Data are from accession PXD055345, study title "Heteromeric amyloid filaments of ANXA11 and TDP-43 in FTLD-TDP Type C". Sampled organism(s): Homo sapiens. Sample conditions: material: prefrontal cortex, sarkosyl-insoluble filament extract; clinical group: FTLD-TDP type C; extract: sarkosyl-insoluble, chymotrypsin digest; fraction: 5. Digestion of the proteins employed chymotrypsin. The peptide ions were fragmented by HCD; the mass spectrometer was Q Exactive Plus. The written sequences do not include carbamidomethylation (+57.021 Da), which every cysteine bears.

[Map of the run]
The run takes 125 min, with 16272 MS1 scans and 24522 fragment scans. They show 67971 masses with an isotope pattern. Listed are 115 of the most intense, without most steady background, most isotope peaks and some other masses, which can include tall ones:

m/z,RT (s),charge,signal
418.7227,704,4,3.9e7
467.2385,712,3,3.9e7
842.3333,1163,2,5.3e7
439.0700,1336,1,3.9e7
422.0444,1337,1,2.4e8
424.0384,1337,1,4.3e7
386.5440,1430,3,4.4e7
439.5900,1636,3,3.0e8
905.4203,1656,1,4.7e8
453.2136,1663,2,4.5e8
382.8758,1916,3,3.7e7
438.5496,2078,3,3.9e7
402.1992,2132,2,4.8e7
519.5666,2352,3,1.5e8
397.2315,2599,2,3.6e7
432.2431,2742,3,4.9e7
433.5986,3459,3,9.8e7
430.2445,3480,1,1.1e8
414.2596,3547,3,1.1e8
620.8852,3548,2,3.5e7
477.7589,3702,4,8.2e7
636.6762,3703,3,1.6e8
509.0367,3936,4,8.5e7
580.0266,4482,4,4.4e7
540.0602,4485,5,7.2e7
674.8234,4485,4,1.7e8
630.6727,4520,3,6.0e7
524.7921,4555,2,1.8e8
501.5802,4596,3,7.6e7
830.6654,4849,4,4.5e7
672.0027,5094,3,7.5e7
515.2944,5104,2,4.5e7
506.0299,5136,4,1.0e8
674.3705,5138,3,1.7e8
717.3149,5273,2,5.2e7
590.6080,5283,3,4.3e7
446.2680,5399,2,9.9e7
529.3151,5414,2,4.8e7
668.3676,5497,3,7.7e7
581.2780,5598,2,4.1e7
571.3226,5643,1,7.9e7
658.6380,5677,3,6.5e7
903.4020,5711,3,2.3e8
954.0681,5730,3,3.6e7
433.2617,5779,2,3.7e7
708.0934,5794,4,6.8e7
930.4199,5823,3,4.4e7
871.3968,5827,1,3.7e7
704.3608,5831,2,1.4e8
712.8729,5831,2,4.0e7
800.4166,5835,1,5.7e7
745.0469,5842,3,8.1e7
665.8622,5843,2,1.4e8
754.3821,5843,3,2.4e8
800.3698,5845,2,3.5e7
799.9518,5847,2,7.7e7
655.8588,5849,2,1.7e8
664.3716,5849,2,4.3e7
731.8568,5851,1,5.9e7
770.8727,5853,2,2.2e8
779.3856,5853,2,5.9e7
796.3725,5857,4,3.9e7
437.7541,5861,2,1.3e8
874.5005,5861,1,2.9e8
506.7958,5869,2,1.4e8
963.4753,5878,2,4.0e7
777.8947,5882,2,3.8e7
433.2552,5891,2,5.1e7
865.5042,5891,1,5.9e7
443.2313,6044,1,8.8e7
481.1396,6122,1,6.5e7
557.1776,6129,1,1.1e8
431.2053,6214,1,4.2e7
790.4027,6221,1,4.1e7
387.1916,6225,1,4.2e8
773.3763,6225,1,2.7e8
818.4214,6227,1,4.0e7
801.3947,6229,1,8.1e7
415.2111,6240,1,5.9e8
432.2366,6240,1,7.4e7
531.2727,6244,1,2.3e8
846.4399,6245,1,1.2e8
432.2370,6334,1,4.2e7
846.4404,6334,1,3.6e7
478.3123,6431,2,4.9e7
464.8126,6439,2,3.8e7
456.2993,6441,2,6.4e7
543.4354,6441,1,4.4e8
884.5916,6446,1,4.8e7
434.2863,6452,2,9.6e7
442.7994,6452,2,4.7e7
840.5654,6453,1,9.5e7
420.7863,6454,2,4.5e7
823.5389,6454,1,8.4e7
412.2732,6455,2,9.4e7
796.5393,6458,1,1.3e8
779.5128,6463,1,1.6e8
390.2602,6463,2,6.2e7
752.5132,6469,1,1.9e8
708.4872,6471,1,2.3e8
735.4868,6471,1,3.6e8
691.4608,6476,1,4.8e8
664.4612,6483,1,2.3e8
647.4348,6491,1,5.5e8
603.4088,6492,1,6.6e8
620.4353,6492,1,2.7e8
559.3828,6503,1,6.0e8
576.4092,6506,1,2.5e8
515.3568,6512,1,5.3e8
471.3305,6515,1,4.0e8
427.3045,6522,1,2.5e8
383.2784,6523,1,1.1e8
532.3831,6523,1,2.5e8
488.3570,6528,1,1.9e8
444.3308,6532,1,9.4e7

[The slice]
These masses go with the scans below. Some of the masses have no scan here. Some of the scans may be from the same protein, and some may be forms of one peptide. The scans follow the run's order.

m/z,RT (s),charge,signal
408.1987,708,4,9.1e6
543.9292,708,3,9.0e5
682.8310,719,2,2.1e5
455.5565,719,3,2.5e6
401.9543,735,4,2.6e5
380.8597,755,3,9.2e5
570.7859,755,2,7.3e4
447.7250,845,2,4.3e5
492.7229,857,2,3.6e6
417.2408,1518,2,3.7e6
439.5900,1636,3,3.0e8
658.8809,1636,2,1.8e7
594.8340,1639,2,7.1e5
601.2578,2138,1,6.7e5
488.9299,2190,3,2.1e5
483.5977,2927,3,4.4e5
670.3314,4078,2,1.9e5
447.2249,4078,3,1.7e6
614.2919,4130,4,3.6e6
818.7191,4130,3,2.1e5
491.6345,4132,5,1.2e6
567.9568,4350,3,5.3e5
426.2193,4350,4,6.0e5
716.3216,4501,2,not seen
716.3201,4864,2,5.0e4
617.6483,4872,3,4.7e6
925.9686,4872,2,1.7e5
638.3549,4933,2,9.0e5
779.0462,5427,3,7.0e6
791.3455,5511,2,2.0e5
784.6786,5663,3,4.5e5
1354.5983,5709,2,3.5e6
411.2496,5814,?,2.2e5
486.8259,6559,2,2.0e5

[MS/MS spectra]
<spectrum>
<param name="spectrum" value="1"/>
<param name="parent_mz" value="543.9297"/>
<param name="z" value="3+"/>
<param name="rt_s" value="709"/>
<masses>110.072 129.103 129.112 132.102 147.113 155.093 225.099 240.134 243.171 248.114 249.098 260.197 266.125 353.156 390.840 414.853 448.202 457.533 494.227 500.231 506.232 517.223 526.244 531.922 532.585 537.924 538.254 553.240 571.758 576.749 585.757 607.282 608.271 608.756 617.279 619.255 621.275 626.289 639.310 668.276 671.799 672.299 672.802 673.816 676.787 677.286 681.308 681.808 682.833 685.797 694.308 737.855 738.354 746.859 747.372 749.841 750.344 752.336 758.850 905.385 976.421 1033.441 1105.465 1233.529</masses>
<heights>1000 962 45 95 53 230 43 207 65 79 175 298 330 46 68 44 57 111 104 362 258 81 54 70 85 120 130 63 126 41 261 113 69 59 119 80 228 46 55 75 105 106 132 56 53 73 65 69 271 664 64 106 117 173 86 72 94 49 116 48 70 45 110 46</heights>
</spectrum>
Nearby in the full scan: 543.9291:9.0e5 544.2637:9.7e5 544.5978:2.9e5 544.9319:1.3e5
Suggested sequence: HQSHEEREHAEKL
Match confidence: almost certain
From: Ferritin heavy chain (FTH1, P02794)
Ion assignments: immonium H 110.072 | immonium R 129.112 | y1 132.102 | int(SH) 225.099 | y2-NH3 243.171 | b2-H2O 248.114 | b2-NH3 249.098 | y2 260.197 | b2 266.125 | b3 353.156 | b8 2+ 517.223 | precursor-H2O 3+ 537.924 | precursor-NH3 3+ 538.254 | b9-H2O 2+ 576.749 | b9 2+ 585.757 | b5 619.255 | b10 2+ 621.275 | y10 2+ 639.310 | y11-H2O 2+ 673.816 | b11-H2O 2+ 676.787 | b11-NH3 2+ 677.286 | y11 2+ 682.833 | b11 2+ 685.797 | y12-H2O 2+ 737.855 | y12-NH3 2+ 738.354 | y12 2+ 746.859 | b12 2+ 749.841 | b12 2+ M+1 750.344 | b8 1033.441

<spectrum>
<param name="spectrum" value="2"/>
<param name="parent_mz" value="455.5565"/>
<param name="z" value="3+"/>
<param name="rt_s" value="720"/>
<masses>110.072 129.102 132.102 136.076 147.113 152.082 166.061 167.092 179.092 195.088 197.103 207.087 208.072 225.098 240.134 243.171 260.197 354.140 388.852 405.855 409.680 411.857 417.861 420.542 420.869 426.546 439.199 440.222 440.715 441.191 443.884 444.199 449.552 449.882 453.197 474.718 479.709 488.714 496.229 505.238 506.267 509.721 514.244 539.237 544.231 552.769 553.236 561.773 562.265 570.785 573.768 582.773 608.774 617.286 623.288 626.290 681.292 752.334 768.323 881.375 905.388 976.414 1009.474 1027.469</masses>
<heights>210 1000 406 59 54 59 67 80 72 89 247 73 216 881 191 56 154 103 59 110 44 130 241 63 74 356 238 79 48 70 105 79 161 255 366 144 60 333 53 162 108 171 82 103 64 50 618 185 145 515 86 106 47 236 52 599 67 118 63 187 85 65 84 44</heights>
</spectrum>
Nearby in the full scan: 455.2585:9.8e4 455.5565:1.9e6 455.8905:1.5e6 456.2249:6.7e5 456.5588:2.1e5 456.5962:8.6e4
Against scan 1, the neutral mass is about 265.12 Da lighter. The peaks in common include scan 1's y1 and y2. Shifted by that mass, divided by the ion's charge: scan 1's b5 to 354.140 (b3 here), b8 to 768.323 (b6 here), b9 2+ to 453.197 (b7 2+ here), b10 2+ to 488.714 (b8 2+ here), b11 2+ to 553.236 (b9 2+ here).
Suggested sequence: SHEEREHAEKL
Match confidence: almost certain
From: Ferritin heavy chain (FTH1, P02794)
Ion assignments: immonium H 110.072 | y1 132.102 | a2 197.103 | b2-H2O 207.087 | b2 225.098 | y2-NH3 243.171 | y2 260.197 | b3 354.140 | y10 3+ 426.546 | precursor-H2O 3+ 449.552 | precursor-NH3 3+ 449.882 | b7 2+ 453.197 | b8-H2O 2+ 479.709 | b8 2+ 488.714 | y8 2+ 506.267 | b9-H2O 2+ 544.231 | b9 2+ 553.236 | y9-H2O 2+ 561.773 | y9-NH3 2+ 562.265 | y9 2+ 570.785 | b10-NH3 2+ 608.774 | b10 2+ 617.286 | b6 768.323 | b7 905.388 | b8 976.414

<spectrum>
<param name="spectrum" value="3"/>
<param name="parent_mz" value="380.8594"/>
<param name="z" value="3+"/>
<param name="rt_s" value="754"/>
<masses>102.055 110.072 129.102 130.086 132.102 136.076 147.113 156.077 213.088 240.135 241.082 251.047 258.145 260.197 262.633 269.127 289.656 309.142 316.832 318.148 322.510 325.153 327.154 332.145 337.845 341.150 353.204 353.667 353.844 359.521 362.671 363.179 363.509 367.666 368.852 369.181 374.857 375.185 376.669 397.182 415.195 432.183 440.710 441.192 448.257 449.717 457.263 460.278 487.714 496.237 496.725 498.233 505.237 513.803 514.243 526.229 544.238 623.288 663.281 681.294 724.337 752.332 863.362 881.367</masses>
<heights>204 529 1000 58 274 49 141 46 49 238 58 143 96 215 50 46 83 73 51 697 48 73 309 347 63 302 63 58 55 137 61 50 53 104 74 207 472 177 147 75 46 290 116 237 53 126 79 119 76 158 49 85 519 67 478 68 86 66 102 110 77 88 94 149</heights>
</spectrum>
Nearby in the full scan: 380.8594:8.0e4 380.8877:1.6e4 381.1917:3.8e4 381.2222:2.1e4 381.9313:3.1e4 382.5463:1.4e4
Against scan 2, the neutral mass is about 224.09 Da lighter. Shared peaks include scan 2's y1 and y2. Shifted by that mass, divided by the ion's charge: that scan's b6 to 544.238 (b4 here), b7 to 681.294 (b5 here), b7 2+ to 341.150 (b5 2+ here), b8 to 752.332 (b6 here), b8 2+ to 376.669 (b6 2+ here).
Suggested sequence: EEREHAEKL
Match confidence: almost certain
From: Ferritin heavy chain (FTH1, P02794)
Ion assignments: a1 102.055 | immonium H 110.072 | y1 132.102 | int(EK-H2O) 240.135 | b2-H2O 241.082 | int(EK) 258.145 | y2 260.197 | b5-H2O 2+ 332.145 | y8 3+ 337.845 | b5 2+ 341.150 | b6-H2O 2+ 367.666 | precursor-H2O 3+ 374.857 | precursor-NH3 3+ 375.185 | b6 2+ 376.669 | b3-H2O 397.182 | b3 415.195 | b7-H2O 2+ 432.183 | b7 2+ 441.192 | y4 460.278 | b8-H2O 2+ 496.237 | b8-NH3 2+ 496.725 | b8 2+ 505.237 | b4-H2O 526.229 | b4 544.238 | b5-H2O 663.281 | b5 681.294 | a6 724.337 | b6 752.332 | b7-H2O 863.362 | b7 881.367

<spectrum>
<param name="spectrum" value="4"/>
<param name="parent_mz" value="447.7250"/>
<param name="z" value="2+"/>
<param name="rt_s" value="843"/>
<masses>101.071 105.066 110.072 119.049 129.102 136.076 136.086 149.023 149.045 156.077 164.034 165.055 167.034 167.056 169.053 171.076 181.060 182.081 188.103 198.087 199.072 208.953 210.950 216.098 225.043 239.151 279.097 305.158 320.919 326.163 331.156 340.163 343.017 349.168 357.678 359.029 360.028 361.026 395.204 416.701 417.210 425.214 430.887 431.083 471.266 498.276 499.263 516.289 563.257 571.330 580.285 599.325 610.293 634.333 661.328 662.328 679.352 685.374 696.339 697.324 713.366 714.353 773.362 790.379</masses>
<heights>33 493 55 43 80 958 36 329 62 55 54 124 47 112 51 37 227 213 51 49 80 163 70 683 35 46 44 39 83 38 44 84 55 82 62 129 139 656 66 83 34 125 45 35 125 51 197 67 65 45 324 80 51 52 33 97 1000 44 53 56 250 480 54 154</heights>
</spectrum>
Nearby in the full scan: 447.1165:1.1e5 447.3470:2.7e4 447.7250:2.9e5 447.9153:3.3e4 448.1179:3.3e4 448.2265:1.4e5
Suggested sequence: SQVRQNY
Match confidence: almost certain
From: Ferritin heavy chain (FTH1, P02794)
Ion assignments: immonium Q 101.071 | immonium Y 136.076 | y1 182.081 | a2 188.103 | b2-H2O 198.087 | b2-NH3 199.072 | b2 216.098 | y2-NH3 279.097 | b4 471.266 | int(VRQN) 498.276 | y4-NH3 563.257 | a5 571.330 | y4 580.285 | b5 599.325 | y5-NH3 662.328 | y5 679.352 | a6 685.374 | b6-NH3 696.339 | b6 713.366 | y6-NH3 790.379

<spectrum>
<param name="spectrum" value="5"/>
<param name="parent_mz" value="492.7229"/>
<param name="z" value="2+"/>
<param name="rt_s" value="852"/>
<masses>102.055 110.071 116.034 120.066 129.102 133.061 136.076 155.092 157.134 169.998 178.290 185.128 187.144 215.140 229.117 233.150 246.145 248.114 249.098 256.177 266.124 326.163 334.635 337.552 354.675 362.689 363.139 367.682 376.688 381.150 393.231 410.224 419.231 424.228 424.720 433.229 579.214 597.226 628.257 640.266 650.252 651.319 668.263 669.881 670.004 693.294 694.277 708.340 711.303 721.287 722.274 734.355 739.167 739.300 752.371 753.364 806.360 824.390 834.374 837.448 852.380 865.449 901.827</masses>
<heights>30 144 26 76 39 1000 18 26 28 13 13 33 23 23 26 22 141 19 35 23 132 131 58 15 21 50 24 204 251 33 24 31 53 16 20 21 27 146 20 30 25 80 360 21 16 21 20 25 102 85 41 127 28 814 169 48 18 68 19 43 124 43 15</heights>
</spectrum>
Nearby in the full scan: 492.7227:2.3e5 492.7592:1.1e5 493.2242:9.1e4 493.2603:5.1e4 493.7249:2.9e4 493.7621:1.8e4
Suggested sequence: HQDSEAAIN
Match confidence: almost certain
From: Ferritin heavy chain (FTH1, P02794)
Ion assignments: immonium E 102.055 | immonium H 110.071 | y1-NH3 116.034 | y1 133.061 | int(AI-CO) 157.134 | int(AI) 185.128 | y2-NH3 229.117 | y2 246.145 | b2-H2O 248.114 | b2-NH3 249.098 | b2 266.124 | b6 2+ 334.635 | b3-H2O 363.139 | b3 381.150 | b5-H2O 579.214 | b5 597.226 | a6 640.266 | b6-H2O 650.252 | b6 668.263 | a7 711.303 | b7-H2O 721.287 | b7-NH3 722.274 | b7 739.300 | a8 824.390 | b8-H2O 834.374 | b8 852.380

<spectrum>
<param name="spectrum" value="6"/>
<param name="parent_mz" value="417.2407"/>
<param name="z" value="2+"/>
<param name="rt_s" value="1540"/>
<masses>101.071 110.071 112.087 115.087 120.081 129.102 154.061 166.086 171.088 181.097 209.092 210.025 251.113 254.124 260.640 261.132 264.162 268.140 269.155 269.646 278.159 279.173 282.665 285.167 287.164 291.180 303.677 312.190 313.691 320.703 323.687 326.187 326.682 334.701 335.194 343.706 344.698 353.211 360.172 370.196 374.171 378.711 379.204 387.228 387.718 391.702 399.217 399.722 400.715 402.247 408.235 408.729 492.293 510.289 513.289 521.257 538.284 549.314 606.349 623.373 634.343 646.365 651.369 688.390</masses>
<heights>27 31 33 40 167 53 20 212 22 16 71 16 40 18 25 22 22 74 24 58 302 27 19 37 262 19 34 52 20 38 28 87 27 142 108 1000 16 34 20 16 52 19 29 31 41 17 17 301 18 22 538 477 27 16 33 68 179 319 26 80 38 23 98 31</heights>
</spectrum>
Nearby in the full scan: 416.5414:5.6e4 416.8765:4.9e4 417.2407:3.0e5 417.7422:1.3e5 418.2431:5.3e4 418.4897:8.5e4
Suggested sequence: QRGGRIF
Match confidence: almost certain
From: Ferritin heavy chain (FTH1, P02794)
Ion assignments: a1 101.071 | immonium R-NH3 112.087 | immonium F 120.081 | y1 166.086 | b2-NH3 268.140 | b5-H2O 2+ 269.155 | b5-NH3 2+ 269.646 | b5 2+ 278.159 | y2 279.173 | b2 285.167 | b6-NH3 2+ 326.187 | b6 2+ 334.701 | y6-NH3 2+ 344.698 | y6 2+ 353.211 | precursor-H2O 2+ 408.235 | precursor-NH3 2+ 408.729 | y4 492.293 | b5-NH3 538.284 | y5 549.314 | b6-NH3 651.369 | y6-NH3 688.390

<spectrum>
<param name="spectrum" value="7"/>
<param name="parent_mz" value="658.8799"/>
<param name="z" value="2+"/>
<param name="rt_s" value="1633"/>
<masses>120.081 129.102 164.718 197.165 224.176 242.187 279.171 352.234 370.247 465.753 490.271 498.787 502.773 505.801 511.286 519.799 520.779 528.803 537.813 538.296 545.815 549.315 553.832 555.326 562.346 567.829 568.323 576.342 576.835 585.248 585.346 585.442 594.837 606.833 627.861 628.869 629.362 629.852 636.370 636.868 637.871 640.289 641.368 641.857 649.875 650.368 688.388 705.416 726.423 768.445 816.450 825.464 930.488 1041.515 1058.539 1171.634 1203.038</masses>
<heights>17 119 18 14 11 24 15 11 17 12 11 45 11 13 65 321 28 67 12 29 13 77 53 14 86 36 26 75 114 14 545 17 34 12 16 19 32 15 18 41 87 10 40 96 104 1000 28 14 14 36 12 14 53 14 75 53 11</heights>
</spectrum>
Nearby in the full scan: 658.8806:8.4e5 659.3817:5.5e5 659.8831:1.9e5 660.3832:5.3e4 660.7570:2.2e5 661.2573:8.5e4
Against scan 6, the neutral mass is about 483.28 Da heavier. Shared peaks include scan 6's y2 and y5. Shifted by that mass, divided by the ion's charge: scan 6's b2 to 768.445 (b6 here), b5 2+ to 519.799 (b9 2+ here), b6 2+ to 576.342 (b10 2+ here), y6 2+ to 594.837 (y10 2+ here).
Suggested sequence: KLQNQRGGRIF
Match confidence: almost certain
From: Ferritin heavy chain (FTH1, P02794)
Ion assignments: immonium F 120.081 | b2-H2O 224.176 | b2 242.187 | y2 279.171 | b3-H2O 352.234 | b3 370.247 | y8-NH3 2+ 465.753 | b9-NH3 2+ 511.286 | b9 2+ 519.799 | y9 2+ 538.296 | y5 549.315 | b10-NH3 2+ 567.829 | b10 2+ 576.342 | y10 2+ 594.837 | precursor-H2O 2+ 649.875 | precursor-NH3 2+ 650.368 | y6-NH3 688.388 | y6 705.416 | b6 768.445 | y7-NH3 816.450 | b7 825.464 | y8-NH3 930.488 | y9-NH3 1058.539 | y10-NH3 1171.634

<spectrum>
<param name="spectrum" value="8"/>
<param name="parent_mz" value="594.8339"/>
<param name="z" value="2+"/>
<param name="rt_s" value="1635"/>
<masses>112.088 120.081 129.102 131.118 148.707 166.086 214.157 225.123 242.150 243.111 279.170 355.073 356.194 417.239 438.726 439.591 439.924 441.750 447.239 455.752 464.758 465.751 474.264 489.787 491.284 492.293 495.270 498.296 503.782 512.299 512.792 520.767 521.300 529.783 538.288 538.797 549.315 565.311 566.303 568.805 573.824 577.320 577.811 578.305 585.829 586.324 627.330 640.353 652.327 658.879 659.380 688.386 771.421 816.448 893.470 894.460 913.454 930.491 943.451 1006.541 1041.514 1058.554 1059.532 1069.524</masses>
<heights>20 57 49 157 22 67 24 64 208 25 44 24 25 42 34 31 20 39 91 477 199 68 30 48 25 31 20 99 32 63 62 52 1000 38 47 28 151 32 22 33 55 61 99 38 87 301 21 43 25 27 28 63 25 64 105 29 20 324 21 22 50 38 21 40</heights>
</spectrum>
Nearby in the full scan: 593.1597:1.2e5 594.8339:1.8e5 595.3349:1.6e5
Against scan 7, this peptide measures about 128.09 Da lighter. Shared peaks include that scan's y2, y5 and y9 2+. Moved by the same mass, divided by the ion's charge: scan 7's b3 to 242.150 (b2 here), b6 to 640.353 (b5 here), b9 2+ to 455.752 (b8 2+ here), b10 2+ to 512.299 (b9 2+ here).
Suggested sequence: LQNQRGGRIF
Match confidence: almost certain
From: Ferritin heavy chain (FTH1, P02794)
Ion assignments: immonium R-NH3 112.088 | immonium F 120.081 | y1 166.086 | a2 214.157 | b2-NH3 225.123 | b2 242.150 | int(QN) 243.111 | y2 279.170 | b3 356.194 | y7 2+ 417.239 | b8-NH3 2+ 447.239 | b8 2+ 455.752 | y8-NH3 2+ 465.751 | y8 2+ 474.264 | y4 492.293 | b9-NH3 2+ 503.782 | b9 2+ 512.299 | y9-NH3 2+ 529.783 | y9 2+ 538.288 | y5 549.315 | precursor-H2O 2+ 585.829 | precursor-NH3 2+ 586.324 | b5 640.353 | y6-NH3 688.386 | y7-NH3 816.448 | b8-NH3 893.470 | y8-NH3 930.491 | y9-NH3 1058.554

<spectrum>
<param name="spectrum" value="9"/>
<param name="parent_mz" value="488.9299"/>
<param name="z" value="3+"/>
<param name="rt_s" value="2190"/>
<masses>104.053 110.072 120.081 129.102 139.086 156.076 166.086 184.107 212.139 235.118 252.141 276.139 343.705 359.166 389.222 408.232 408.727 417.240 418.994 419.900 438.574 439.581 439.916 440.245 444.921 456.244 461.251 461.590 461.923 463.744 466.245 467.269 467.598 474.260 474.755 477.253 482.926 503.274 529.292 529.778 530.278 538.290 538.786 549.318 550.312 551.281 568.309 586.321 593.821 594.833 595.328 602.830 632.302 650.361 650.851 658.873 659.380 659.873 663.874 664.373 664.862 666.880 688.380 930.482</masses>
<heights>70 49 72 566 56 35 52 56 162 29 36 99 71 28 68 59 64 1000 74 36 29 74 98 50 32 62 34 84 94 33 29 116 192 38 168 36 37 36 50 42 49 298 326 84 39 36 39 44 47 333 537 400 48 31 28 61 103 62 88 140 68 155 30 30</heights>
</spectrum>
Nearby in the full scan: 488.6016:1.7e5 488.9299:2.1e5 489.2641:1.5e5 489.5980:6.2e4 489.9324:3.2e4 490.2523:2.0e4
Against scan 7, this peptide measures about 148.02 Da heavier. Recurring here: scan 7's y5. Moved by the same mass, divided by the ion's charge: that scan's b9 2+ to 593.821 (b10 2+ here), b10 2+ to 650.361 (b11 2+ here).
Suggested sequence: M[+15.9949]KLQN[+0.9840]QRGGRIF
Match confidence: almost certain
From: Ferritin heavy chain (FTH1, P02794)
Ion assignments: immonium M 104.053 | immonium F 120.081 | y1 166.086 | b2-CH4SO 212.139 | b2 276.139 | b3 389.222 | y7-NH3 2+ 408.727 | y7 2+ 417.240 | y8-NH3 2+ 466.245 | precursor-CH4SO 3+ 467.598 | y8 2+ 474.755 | precursor-H2O 3+ 482.926 | y9-NH3 2+ 530.278 | y9 2+ 538.786 | y5 549.318 | b5-CH4SO 568.309 | b10 2+ 593.821 | y10 2+ 595.328 | b5 632.302 | b11 2+ 650.361 | y11-NH3 2+ 650.851 | y11 2+ 659.380 | y6-NH3 688.380

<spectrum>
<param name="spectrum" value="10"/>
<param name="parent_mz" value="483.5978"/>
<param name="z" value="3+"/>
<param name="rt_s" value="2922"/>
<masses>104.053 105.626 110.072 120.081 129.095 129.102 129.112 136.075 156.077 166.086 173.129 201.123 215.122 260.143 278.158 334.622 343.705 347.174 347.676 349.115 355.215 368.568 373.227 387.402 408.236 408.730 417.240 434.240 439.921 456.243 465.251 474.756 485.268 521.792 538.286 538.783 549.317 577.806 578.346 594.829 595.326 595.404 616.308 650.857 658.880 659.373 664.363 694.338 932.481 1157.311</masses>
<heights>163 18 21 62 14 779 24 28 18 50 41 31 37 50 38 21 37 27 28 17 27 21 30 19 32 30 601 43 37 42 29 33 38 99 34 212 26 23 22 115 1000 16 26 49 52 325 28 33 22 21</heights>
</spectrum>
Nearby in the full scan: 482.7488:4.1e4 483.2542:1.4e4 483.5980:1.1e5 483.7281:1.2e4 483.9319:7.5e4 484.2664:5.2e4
Compared with scan 9, this peptide measures about 16.00 Da lighter. The peaks in common include that scan's y1, y5, y7 2+, y8 2+, y9 2+, y10 2+ and y11 2+. Moved by the same mass: scan 9's b2 to 260.143, b3 to 373.227, b5 to 616.308.
Suggested sequence: MKLQN[+0.9840]QRGGRIF
Match confidence: almost certain
From: Ferritin heavy chain (FTH1, P02794)
Ion assignments: immonium M 104.053 | immonium F 120.081 | immonium R 129.112 | y1 166.086 | b2 260.143 | b3-H2O 355.215 | b3 373.227 | y7-NH3 2+ 408.730 | y7 2+ 417.240 | y11 3+ 439.921 | y8 2+ 474.756 | int(KLQN[+0.9840]) 485.268 | y9 2+ 538.783 | y5 549.317 | y10 2+ 595.326 | b5 616.308 | y11-NH3 2+ 650.857 | y11 2+ 659.373

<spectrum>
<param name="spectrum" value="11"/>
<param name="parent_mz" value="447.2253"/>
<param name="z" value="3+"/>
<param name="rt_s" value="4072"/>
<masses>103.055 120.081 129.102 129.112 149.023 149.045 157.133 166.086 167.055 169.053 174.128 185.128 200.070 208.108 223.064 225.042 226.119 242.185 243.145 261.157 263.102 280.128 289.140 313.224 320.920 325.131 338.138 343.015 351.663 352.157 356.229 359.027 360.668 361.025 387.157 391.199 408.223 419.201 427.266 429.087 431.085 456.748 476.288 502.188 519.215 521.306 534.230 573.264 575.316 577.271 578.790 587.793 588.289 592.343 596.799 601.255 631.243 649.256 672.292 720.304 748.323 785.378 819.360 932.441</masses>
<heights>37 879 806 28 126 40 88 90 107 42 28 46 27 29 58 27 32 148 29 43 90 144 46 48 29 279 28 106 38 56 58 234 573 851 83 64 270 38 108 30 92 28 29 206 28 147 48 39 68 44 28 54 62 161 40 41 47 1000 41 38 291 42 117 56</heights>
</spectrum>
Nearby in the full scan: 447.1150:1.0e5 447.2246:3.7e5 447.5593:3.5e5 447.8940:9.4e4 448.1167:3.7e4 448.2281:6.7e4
Suggested sequence: FDRDDVALKNF
Match confidence: almost certain
From: Ferritin heavy chain (FTH1, P02794)
Ion assignments: immonium F 120.081 | immonium R 129.112 | int(AL-CO) 157.133 | y1 166.086 | int(AL) 185.128 | int(LK) 242.185 | int(KN) 243.145 | y4 2+ 261.157 | b2 263.102 | y2 280.128 | int(ALK) 313.224 | b5 2+ 325.131 | int(LKN) 356.229 | y3-NH3 391.199 | y3 408.223 | b3 419.201 | int(ALKN) 427.266 | int(DRDD) 502.188 | y4 521.306 | b4 534.230 | y5-NH3 575.316 | b10-H2O 2+ 578.790 | b10 2+ 587.793 | y10-NH3 2+ 588.289 | y5 592.343 | y10 2+ 596.799 | b5-H2O 631.243 | b5 649.256 | b6 748.323 | b7 819.360 | b8 932.441

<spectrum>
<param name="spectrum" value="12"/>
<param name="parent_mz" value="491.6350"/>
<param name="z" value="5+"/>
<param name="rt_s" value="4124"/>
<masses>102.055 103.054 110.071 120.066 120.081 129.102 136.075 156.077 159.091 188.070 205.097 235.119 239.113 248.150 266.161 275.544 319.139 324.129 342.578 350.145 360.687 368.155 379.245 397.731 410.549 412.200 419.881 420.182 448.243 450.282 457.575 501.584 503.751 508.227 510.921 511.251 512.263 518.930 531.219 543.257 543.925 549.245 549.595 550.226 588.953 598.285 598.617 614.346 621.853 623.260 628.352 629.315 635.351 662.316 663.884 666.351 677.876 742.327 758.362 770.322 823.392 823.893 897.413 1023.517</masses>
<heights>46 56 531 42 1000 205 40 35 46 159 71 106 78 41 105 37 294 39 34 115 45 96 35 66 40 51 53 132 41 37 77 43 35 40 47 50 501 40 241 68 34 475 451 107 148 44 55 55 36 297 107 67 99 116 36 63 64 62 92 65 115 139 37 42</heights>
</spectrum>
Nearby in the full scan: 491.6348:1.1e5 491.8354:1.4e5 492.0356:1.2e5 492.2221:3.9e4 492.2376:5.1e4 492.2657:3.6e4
Suggested sequence: HKLATDKNDPHLCDFIETHY
Match confidence: almost certain
From: Ferritin heavy chain (FTH1, P02794)
Ion assignments: immonium E 102.055 | immonium H 110.071 | immonium F 120.081 | immonium Y 136.075 | int(PH) 235.119 | int(TH) 239.113 | b2-H2O 248.150 | b2 266.161 | y2 319.139 | int(DPH) 350.145 | int(ETH) 368.155 | b3 379.245 | b7 2+ 397.731 | b11 3+ 419.881 | y3 420.182 | b4 450.282 | b12 3+ 457.575 | b9-NH3 2+ 503.751 | b13 3+ 510.921 | b13 3+ M+1 511.251 | b9 2+ 512.263 | y4-H2O 531.219 | b15 3+ 598.285 | b15 3+ M+1 598.617 | int(PHLCD) 623.260 | b11 2+ 629.315 | y5 662.316 | b6 666.351 | b19 3+ 758.362 | b14 2+ 823.392 | b14 2+ M+1 823.893 | b9 1023.517

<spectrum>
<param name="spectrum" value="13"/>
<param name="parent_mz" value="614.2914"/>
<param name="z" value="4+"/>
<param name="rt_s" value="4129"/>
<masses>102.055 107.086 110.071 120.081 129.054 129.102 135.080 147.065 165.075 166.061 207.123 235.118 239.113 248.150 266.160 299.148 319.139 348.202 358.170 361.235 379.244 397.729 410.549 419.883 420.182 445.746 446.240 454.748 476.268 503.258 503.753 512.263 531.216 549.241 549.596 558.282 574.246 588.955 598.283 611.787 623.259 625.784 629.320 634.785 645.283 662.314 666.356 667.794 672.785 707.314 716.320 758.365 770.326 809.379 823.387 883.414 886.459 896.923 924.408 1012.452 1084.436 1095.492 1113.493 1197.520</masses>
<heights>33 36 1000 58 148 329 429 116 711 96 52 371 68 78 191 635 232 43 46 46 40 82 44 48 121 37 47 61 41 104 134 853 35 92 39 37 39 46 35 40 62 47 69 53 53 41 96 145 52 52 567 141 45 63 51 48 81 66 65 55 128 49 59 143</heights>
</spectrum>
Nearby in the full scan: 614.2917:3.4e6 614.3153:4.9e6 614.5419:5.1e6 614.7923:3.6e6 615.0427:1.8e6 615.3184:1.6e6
The same neutral mass as scan 12, in a different charge state and at about the same time. The peaks in common include scan 12's b11 2+, b11 3+, b14 2+, b15 3+, b19 3+, y2, y3 and y5.
Suggested sequence: HKLATDKNDPHLCDFIETHY
Match confidence: almost certain
From: Ferritin heavy chain (FTH1, P02794)
Ion assignments: immonium E 102.055 | immonium H 110.071 | immonium F 120.081 | int(PH-CO) 207.123 | int(PH) 235.118 | int(TH) 239.113 | b2-H2O 248.150 | b2 266.160 | y2 319.139 | int(PHL) 348.202 | int(DKN) 358.170 | b3-H2O 361.235 | b3 379.244 | b7 2+ 397.729 | b11 3+ 419.883 | y3 420.182 | b8-H2O 2+ 445.746 | b8-NH3 2+ 446.240 | b8 2+ 454.748 | b9-H2O 2+ 503.258 | b9-NH3 2+ 503.753 | b9 2+ 512.263 | y4-H2O 531.216 | b15 3+ 598.283 | int(PHLCD) 623.259 | b11 2+ 629.320 | y5 662.314 | b6 666.356 | y10 2+ 667.794 | y11-H2O 2+ 707.314 | y11 2+ 716.320 | b19 3+ 758.365 | int(PHLCDF) 770.326 | y6 809.379 | b14 2+ 823.387 | b15 2+ 896.923 | y7 924.408 | y8 1084.436 | y9 1197.520

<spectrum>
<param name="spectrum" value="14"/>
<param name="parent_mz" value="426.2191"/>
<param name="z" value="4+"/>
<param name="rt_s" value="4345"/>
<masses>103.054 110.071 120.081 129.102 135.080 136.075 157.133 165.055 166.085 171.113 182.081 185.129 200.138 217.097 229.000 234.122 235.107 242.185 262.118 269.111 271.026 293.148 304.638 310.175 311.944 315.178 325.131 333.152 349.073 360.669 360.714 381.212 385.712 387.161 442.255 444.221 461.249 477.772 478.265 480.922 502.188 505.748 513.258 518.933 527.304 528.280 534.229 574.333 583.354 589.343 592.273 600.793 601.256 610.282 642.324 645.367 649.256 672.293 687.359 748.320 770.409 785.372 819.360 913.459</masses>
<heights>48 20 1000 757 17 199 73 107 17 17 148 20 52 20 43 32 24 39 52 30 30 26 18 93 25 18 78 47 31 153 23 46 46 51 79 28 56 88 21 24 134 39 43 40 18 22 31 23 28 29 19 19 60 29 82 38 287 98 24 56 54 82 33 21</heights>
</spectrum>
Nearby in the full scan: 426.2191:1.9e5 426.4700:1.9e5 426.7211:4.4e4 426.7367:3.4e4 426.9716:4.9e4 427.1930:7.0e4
Compared with scan 11, the neutral mass is about 362.19 Da heavier. Shared peaks include scan 11's b4, b5, b5 2+, b6 and b7. Moved by the same mass, divided by the ion's charge: scan 11's y1 to 528.280 (y4 here), y2 to 642.324 (y5 here), y4 2+ to 442.255 (y7 2+ here).
Suggested sequence: FDRDDVALKNFAKY
Match confidence: almost certain
From: Ferritin heavy chain (FTH1, P02794)
Ion assignments: immonium F 120.081 | immonium Y 136.075 | int(AL-CO) 157.133 | int(VA) 171.113 | y1 182.081 | int(AL) 185.129 | int(AK) 200.138 | int(NF-CO) 234.122 | a2 235.107 | int(LK) 242.185 | int(NF) 262.118 | y2-NH3 293.148 | y2 310.175 | b5 2+ 325.131 | int(NFA) 333.152 | y3 381.212 | y6 2+ 385.712 | int(DRD) 387.161 | y7 2+ 442.255 | int(KNFA) 461.249 | y8 2+ 477.772 | int(DRDD) 502.188 | y13 3+ 518.933 | y9 2+ 527.304 | y4 528.280 | b4 534.229 | y5 642.324 | b5 649.256 | b6 748.320 | b7 819.360

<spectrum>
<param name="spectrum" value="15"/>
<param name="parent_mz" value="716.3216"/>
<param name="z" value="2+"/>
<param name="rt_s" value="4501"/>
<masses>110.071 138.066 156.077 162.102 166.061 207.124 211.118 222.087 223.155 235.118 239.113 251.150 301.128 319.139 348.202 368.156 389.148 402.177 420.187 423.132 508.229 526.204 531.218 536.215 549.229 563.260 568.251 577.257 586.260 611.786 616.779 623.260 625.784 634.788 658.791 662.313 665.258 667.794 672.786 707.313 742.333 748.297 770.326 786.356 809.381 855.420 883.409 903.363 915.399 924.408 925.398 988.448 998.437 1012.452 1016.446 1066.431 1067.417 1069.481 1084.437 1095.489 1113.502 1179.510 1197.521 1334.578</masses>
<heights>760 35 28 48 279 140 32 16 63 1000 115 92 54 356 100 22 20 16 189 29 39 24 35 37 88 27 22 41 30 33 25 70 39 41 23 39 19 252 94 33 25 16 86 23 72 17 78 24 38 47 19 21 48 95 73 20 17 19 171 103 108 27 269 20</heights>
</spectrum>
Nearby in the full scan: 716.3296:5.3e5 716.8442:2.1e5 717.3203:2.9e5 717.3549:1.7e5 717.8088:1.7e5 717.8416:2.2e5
Against scan 13, the neutral mass is about 1022.51 Da lighter. The peaks in common include scan 13's y2, y3, y5, y6, y7, y8, y9 and y10 2+.
Suggested sequence: PHLCDFIETHY
Match confidence: almost certain
From: Ferritin heavy chain (FTH1, P02794)
Ion assignments: immonium H 110.071 | a2 207.124 | int(TH-CO) 211.118 | int(HL-CO) 223.155 | b2 235.118 | int(TH) 239.113 | int(HL) 251.150 | y2-H2O 301.128 | y2 319.139 | b3 348.202 | int(ETH) 368.156 | int(LCD) 389.148 | y3-H2O 402.177 | y3 420.187 | int(CDF) 423.132 | b4 508.229 | int(HLCD) 526.204 | y4-H2O 531.218 | int(LCDF) 536.215 | y4 549.229 | b10-H2O 2+ 616.779 | b5 623.260 | b10 2+ 625.784 | y10-H2O 2+ 658.791 | y5 662.313 | y10 2+ 667.794 | precursor-H2O 2+ 707.313 | a6 742.333 | b6 770.326 | y6 809.381 | a7 855.420 | b7 883.409 | y7 924.408 | b8 1012.452 | y8-H2O 1066.431 | y8 1084.437 | b9-H2O 1095.489 | b9 1113.502 | y9-H2O 1179.510 | y9 1197.521 | y10 1334.578

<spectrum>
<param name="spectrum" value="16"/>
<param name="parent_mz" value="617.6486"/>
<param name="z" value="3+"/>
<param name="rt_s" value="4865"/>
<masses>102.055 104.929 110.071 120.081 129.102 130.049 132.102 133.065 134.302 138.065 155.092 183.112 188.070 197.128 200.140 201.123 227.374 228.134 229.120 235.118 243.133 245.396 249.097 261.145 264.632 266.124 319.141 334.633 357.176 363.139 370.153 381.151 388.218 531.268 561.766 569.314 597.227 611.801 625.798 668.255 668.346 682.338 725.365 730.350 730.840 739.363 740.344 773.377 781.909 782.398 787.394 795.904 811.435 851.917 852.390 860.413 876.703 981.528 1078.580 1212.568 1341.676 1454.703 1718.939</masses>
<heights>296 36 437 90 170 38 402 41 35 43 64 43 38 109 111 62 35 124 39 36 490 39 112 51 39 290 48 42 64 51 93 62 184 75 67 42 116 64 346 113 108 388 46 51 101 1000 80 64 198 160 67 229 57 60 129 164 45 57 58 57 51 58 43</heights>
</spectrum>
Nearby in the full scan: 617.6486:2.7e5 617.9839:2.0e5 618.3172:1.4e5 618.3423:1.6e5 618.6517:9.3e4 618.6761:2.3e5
Against scan 5, the neutral mass is about 866.49 Da heavier. Shared peaks include scan 5's b2, b3, b5, b6, b6 2+ and b8.
Suggested sequence: HQDSEAAINRQINLEL
Match confidence: almost certain
From: Ferritin heavy chain (FTH1, P02794)
Ion assignments: immonium E 102.055 | immonium H 110.071 | y1 132.102 | int(IN-CO) 200.140 | int(IN) 228.134 | y2-H2O 243.133 | b2-NH3 249.097 | y2 261.145 | b2 266.124 | b6 2+ 334.633 | int(NLE) 357.176 | b3-H2O 363.139 | b7 2+ 370.153 | b3 381.151 | b10 2+ 561.766 | b5 597.227 | b11 2+ 625.798 | b6 668.255 | b12 2+ 682.338 | b13-H2O 2+ 730.350 | b13-NH3 2+ 730.840 | b13 2+ 739.363 | b14-NH3 2+ 787.394 | b14 2+ 795.904 | b15-NH3 2+ 851.917 | b8 852.390 | b15 2+ 860.413

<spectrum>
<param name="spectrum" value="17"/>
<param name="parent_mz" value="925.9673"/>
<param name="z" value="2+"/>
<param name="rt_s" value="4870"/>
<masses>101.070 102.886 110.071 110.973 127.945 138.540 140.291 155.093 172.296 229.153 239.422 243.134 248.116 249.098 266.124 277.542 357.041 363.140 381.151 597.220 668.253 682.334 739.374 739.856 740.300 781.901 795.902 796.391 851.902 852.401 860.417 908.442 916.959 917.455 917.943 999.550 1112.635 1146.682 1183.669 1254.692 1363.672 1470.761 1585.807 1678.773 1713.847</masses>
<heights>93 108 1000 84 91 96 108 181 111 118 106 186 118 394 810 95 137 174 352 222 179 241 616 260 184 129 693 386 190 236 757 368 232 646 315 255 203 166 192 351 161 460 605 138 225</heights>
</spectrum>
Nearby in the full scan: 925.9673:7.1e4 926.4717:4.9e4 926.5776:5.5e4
The same neutral mass as scan 16, at another charge and at about the same time. Shared peaks include scan 16's b3, b5, b6, b8, b12 2+, b13 2+, b14 2+ and b15 2+.
Suggested sequence: HQDSEAAINRQINLEL
Match confidence: almost certain
From: Ferritin heavy chain (FTH1, P02794)
Ion assignments: immonium Q 101.070 | immonium H 110.071 | y2-H2O 243.134 | b2-H2O 248.116 | b2-NH3 249.098 | b2 266.124 | b3-H2O 363.140 | b3 381.151 | b5 597.220 | b6 668.253 | b12 2+ 682.334 | b13 2+ 739.374 | b14 2+ 795.902 | b15-NH3 2+ 851.902 | b8 852.401 | b15 2+ 860.417 | precursor-H2O 2+ 916.959 | precursor-NH3 2+ 917.455 | y8 999.550 | y9 1112.635 | y10 1183.669 | y11 1254.692 | b12 1363.672 | y13 1470.761 | y14 1585.807 | y15 1713.847

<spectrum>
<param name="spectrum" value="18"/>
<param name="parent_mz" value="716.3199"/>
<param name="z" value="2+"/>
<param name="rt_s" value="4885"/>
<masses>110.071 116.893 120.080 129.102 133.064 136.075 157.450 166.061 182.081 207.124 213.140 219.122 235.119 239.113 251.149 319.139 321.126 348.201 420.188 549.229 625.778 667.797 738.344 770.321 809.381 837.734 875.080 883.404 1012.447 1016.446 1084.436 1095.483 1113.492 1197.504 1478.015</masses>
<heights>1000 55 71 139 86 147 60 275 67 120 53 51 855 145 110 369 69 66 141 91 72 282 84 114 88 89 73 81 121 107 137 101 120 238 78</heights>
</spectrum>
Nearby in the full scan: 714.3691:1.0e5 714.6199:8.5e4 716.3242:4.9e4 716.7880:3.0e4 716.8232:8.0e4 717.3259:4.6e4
Same precursor as scan 15, but 6 min later. Recurring here: scan 15's b10 2+, y2, y3, y4, y6, y8, y9 and y10 2+.
Suggested sequence: PHLCDFIETHY
Match confidence: almost certain
From: Ferritin heavy chain (FTH1, P02794)
Ion assignments: immonium H 110.071 | immonium F 120.080 | immonium Y 136.075 | y1 182.081 | a2 207.124 | b2 235.119 | int(TH) 239.113 | int(HL) 251.149 | y2 319.139 | b3 348.201 | y3 420.188 | y4 549.229 | b10 2+ 625.778 | y10 2+ 667.797 | b6 770.321 | y6 809.381 | b7 883.404 | b8 1012.447 | y8 1084.436 | b9-H2O 1095.483 | b9 1113.492 | y9 1197.504

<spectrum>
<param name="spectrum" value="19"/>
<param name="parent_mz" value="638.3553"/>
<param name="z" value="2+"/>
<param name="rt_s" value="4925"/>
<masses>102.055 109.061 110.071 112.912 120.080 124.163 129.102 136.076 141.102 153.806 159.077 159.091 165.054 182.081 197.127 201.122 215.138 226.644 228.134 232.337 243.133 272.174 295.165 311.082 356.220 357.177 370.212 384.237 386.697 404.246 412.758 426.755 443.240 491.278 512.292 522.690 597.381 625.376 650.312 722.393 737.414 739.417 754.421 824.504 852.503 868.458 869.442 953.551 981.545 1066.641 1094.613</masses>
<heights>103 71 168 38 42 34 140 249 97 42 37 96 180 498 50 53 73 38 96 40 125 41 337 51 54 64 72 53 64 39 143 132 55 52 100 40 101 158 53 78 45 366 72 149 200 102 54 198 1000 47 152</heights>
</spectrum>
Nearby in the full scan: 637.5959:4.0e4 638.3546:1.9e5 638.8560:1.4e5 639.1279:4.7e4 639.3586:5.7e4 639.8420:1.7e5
Suggested sequence: INRQINLELY
Match confidence: almost certain
From: Ferritin heavy chain (FTH1, P02794) (or a close relative)
Ion assignments: immonium E 102.055 | immonium Y 136.076 | y1 182.081 | int(LE-CO) 215.138 | b2 228.134 | int(LE) 243.133 | y2 295.165 | int(LEL) 356.220 | int(NLE) 357.177 | b6 2+ 370.212 | b3 384.237 | b7 2+ 426.755 | b8 2+ 491.278 | b4 512.292 | a5 597.381 | b5 625.376 | b6-NH3 722.393 | b6 739.417 | a7 824.504 | b7 852.503 | a8 953.551 | b8 981.545

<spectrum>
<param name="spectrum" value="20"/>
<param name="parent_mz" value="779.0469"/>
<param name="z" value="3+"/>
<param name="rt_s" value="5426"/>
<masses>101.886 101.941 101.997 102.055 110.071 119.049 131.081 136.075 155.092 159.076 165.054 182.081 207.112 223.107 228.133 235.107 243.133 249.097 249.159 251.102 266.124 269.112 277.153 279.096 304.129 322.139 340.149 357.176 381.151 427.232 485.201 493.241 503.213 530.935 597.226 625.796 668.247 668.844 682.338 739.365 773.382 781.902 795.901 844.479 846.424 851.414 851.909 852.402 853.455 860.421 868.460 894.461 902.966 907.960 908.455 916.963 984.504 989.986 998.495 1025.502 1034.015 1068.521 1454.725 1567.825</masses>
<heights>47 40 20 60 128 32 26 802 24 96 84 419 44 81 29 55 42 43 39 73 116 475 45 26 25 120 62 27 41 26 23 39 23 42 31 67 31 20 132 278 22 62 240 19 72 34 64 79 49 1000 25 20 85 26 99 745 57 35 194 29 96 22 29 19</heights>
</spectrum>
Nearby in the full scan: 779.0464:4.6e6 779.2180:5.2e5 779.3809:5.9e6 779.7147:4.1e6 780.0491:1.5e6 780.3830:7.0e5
Compared with scan 16, this peptide measures about 484.19 Da heavier. The peaks in common include that scan's b2, b3, b5, b11 2+, b12 2+, b13 2+, b14 2+ and b15 2+.
Suggested sequence: HQDSEAAINRQINLELYASY
Match confidence: almost certain
From: Ferritin heavy chain (FTH1, P02794)
Ion assignments: immonium E 102.055 | immonium H 110.071 | int(AS-CO) 131.081 | immonium Y 136.075 | int(AS) 159.076 | y1 182.081 | int(YA-CO) 207.112 | int(IN) 228.133 | int(YA) 235.107 | int(LE) 243.133 | b2-NH3 249.097 | int(LY-CO) 249.159 | y2-H2O 251.102 | b2 266.124 | y2 269.112 | int(LY) 277.153 | y3-H2O 322.139 | y3 340.149 | int(NLE) 357.176 | b3 381.151 | y4-H2O 485.201 | y4 503.213 | b5 597.226 | b11 2+ 625.796 | b12 2+ 682.338 | b13 2+ 739.365 | b14 2+ 795.901 | b15-H2O 2+ 851.414 | b15-NH3 2+ 851.909 | b15 2+ 860.421 | b16-H2O 2+ 907.960 | b16-NH3 2+ 908.455 | b16 2+ 916.963 | b17-NH3 2+ 989.986 | b17 2+ 998.495 | b18-NH3 2+ 1025.502 | b18 2+ 1034.015 | y9-NH3 1068.521

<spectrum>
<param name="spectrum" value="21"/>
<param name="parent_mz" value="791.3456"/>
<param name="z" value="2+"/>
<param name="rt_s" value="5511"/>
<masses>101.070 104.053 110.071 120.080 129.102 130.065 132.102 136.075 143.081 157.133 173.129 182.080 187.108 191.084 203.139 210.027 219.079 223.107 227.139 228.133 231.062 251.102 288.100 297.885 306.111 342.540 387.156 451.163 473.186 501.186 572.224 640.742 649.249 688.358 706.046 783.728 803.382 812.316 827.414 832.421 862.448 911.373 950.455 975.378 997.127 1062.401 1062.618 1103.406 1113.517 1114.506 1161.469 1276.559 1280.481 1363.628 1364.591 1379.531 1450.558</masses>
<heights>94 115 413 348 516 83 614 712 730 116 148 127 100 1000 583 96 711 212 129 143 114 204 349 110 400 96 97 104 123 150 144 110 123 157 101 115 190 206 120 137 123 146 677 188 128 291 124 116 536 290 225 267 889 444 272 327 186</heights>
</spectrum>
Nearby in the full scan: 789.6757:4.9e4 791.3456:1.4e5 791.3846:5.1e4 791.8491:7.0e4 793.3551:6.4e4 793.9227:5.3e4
Suggested sequence: SMSYYFDRDDVAL
Match confidence: almost certain
From: Ferritin heavy chain (FTH1, P02794)
Ion assignments: immonium M 104.053 | immonium F 120.080 | y1 132.102 | immonium Y 136.075 | a2 191.084 | y2 203.139 | b2 219.079 | int(SY-CO) 223.107 | int(DD) 231.062 | int(SY) 251.102 | b3-H2O 288.100 | b3 306.111 | b4-H2O 451.163 | b10 2+ 640.742 | y6 688.358 | y7 803.382 | y8 950.455 | y9 1113.517 | b10 1280.481 | y11 1363.628 | b11 1379.531

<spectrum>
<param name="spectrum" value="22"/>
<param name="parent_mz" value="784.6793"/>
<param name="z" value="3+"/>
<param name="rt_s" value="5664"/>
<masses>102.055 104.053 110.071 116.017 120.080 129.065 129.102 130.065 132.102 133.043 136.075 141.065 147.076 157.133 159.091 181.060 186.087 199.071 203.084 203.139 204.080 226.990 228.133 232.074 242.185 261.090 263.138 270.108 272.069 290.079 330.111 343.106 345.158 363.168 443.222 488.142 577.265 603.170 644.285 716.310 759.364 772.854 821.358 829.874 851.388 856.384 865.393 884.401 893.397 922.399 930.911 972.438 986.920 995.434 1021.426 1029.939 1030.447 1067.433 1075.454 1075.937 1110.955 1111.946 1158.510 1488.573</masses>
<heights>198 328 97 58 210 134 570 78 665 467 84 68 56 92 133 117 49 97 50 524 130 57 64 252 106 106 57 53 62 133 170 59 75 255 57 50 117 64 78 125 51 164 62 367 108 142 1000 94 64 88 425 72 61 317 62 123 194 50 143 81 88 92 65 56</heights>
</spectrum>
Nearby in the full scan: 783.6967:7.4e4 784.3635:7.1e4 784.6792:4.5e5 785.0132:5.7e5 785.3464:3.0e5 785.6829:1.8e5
Suggested sequence: IKKPDCDDWESGLNAMECAL
Match confidence: almost certain
From: Ferritin heavy chain (FTH1, P02794)
Ion assignments: immonium E 102.055 | immonium M 104.053 | y1 132.102 | immonium C(cam) 133.043 | immonium W 159.091 | int(NA) 186.087 | int(AM) 203.084 | y2 203.139 | int(CA-CO) 204.080 | int(LN) 228.133 | int(CA) 232.074 | b2 242.185 | int(ME) 261.090 | int(EC-H2O) 272.069 | int(EC) 290.079 | y3-H2O 345.158 | y3 363.168 | int(PDCD) 488.142 | int(PDCDD) 603.170 | b10 2+ 644.285 | b12 2+ 716.310 | b13 2+ 772.854 | b14-NH3 2+ 821.358 | b14 2+ 829.874 | b15-H2O 2+ 856.384 | b15 2+ 865.393 | b16-NH3 2+ 922.399 | b16 2+ 930.911 | b8 972.438 | b17-NH3 2+ 986.920 | b17 2+ 995.434 | b18 2+ 1075.454 | b19 2+ 1110.955 | b9 1158.510

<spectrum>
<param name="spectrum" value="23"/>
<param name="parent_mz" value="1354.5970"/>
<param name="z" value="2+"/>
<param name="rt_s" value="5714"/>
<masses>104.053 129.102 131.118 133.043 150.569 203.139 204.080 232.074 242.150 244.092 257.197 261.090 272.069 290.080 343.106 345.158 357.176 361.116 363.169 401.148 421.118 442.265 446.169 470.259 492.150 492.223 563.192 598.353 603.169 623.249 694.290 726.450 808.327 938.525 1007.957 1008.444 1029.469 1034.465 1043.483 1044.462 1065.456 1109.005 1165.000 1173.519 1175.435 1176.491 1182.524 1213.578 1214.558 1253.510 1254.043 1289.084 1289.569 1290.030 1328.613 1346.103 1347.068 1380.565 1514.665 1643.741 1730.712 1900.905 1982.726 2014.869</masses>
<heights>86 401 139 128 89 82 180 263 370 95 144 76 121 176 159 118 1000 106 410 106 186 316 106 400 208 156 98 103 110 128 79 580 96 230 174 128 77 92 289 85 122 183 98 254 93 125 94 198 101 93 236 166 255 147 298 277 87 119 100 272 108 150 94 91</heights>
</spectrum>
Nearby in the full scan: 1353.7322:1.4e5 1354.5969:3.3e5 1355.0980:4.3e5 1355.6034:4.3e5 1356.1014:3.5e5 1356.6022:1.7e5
Against scan 22, the neutral mass is about 356.16 Da heavier. Shared peaks include that scan's y2 and y3. Moved by the same mass, divided by the ion's charge: scan 22's b2 to 598.353 (b5 here), b8 to 1328.613 (b11 here), b9 to 1514.665 (b12 here), b14 2+ to 1007.957 (b17 2+ here), b15 2+ to 1043.483 (b18 2+ here).
Suggested sequence: LQDIKKPDCDDWESGLNAMECAL
Match confidence: almost certain
From: Ferritin heavy chain (FTH1, P02794)
Ion assignments: immonium M 104.053 | immonium C(cam) 133.043 | y2 203.139 | int(CA-CO) 204.080 | int(CA) 232.074 | b2 242.150 | int(QD) 244.092 | int(KK) 257.197 | int(ME) 261.090 | int(EC-H2O) 272.069 | int(EC) 290.080 | int(ECA-H2O) 343.106 | y3-H2O 345.158 | b3 357.176 | int(ECA) 361.116 | y3 363.169 | int(MEC) 421.118 | a4 442.265 | int(NAME) 446.169 | b4 470.259 | b5 598.353 | int(PDCDD) 603.169 | y5 623.249 | y6 694.290 | b6 726.450 | y7 808.327 | b8 938.525 | b17 2+ 1007.957 | b18-H2O 2+ 1034.465 | b18 2+ 1043.483 | y10 1065.456 | b19 2+ 1109.005 | b20-NH3 2+ 1165.000 | b20 2+ 1173.519 | y11-H2O 1176.491 | b10 1213.578 | y22-NH3 2+ 1289.569 | b11 1328.613 | precursor-NH3 2+ 1346.103 | y12 1380.565 | b12 1514.665 | b13 1643.741 | b16 1900.905 | y17 1982.726

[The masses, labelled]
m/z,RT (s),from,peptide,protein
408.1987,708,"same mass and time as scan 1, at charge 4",HQSHEEREHAEKL,FTH1
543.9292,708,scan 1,HQSHEEREHAEKL,FTH1
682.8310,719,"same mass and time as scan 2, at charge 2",SHEEREHAEKL,FTH1
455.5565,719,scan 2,SHEEREHAEKL,FTH1
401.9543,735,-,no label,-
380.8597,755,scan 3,EEREHAEKL,FTH1
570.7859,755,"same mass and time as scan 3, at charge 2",EEREHAEKL,FTH1
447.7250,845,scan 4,SQVRQNY,FTH1
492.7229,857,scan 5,HQDSEAAIN,FTH1
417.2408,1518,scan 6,QRGGRIF,FTH1
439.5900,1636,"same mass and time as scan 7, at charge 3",KLQNQRGGRIF,FTH1
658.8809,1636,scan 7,KLQNQRGGRIF,FTH1
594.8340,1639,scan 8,LQNQRGGRIF,FTH1
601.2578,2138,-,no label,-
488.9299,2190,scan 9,M[+15.9949]KLQN[+0.9840]QRGGRIF,FTH1
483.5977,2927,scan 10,MKLQN[+0.9840]QRGGRIF,FTH1
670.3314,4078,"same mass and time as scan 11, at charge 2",FDRDDVALKNF,FTH1
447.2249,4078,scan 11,FDRDDVALKNF,FTH1
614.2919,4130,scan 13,HKLATDKNDPHLCDFIETHY,FTH1
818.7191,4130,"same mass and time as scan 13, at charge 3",HKLATDKNDPHLCDFIETHY,FTH1
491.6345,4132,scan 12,HKLATDKNDPHLCDFIETHY,FTH1
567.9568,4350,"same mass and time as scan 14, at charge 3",FDRDDVALKNFAKY,FTH1
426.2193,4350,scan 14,FDRDDVALKNFAKY,FTH1
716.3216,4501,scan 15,PHLCDFIETHY,FTH1
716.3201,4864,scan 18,PHLCDFIETHY,FTH1
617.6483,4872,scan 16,HQDSEAAINRQINLEL,FTH1
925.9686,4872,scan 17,HQDSEAAINRQINLEL,FTH1
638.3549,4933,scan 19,INRQINLELY,FTH1 (or a close relative)
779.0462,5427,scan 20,HQDSEAAINRQINLELYASY,FTH1
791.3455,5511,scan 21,SMSYYFDRDDVAL,FTH1
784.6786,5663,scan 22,IKKPDCDDWESGLNAMECAL,FTH1
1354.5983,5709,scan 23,LQDIKKPDCDDWESGLNAMECAL,FTH1
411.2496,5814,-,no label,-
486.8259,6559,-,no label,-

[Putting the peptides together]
- Scans 1, 2, 3, 4, 5, 6, 7, 8, 9, 10, 11, 12, 13, 14, 15, 16, 17, 18, 19, 20, 21, 22 and 23: 19 peptides of Ferritin heavy chain (FTH1, P02794). These scans cover residues 7-33, 37-55, 58-105 and 119-138 of its 183 residues. 1 of the peptides could also come from a close relative.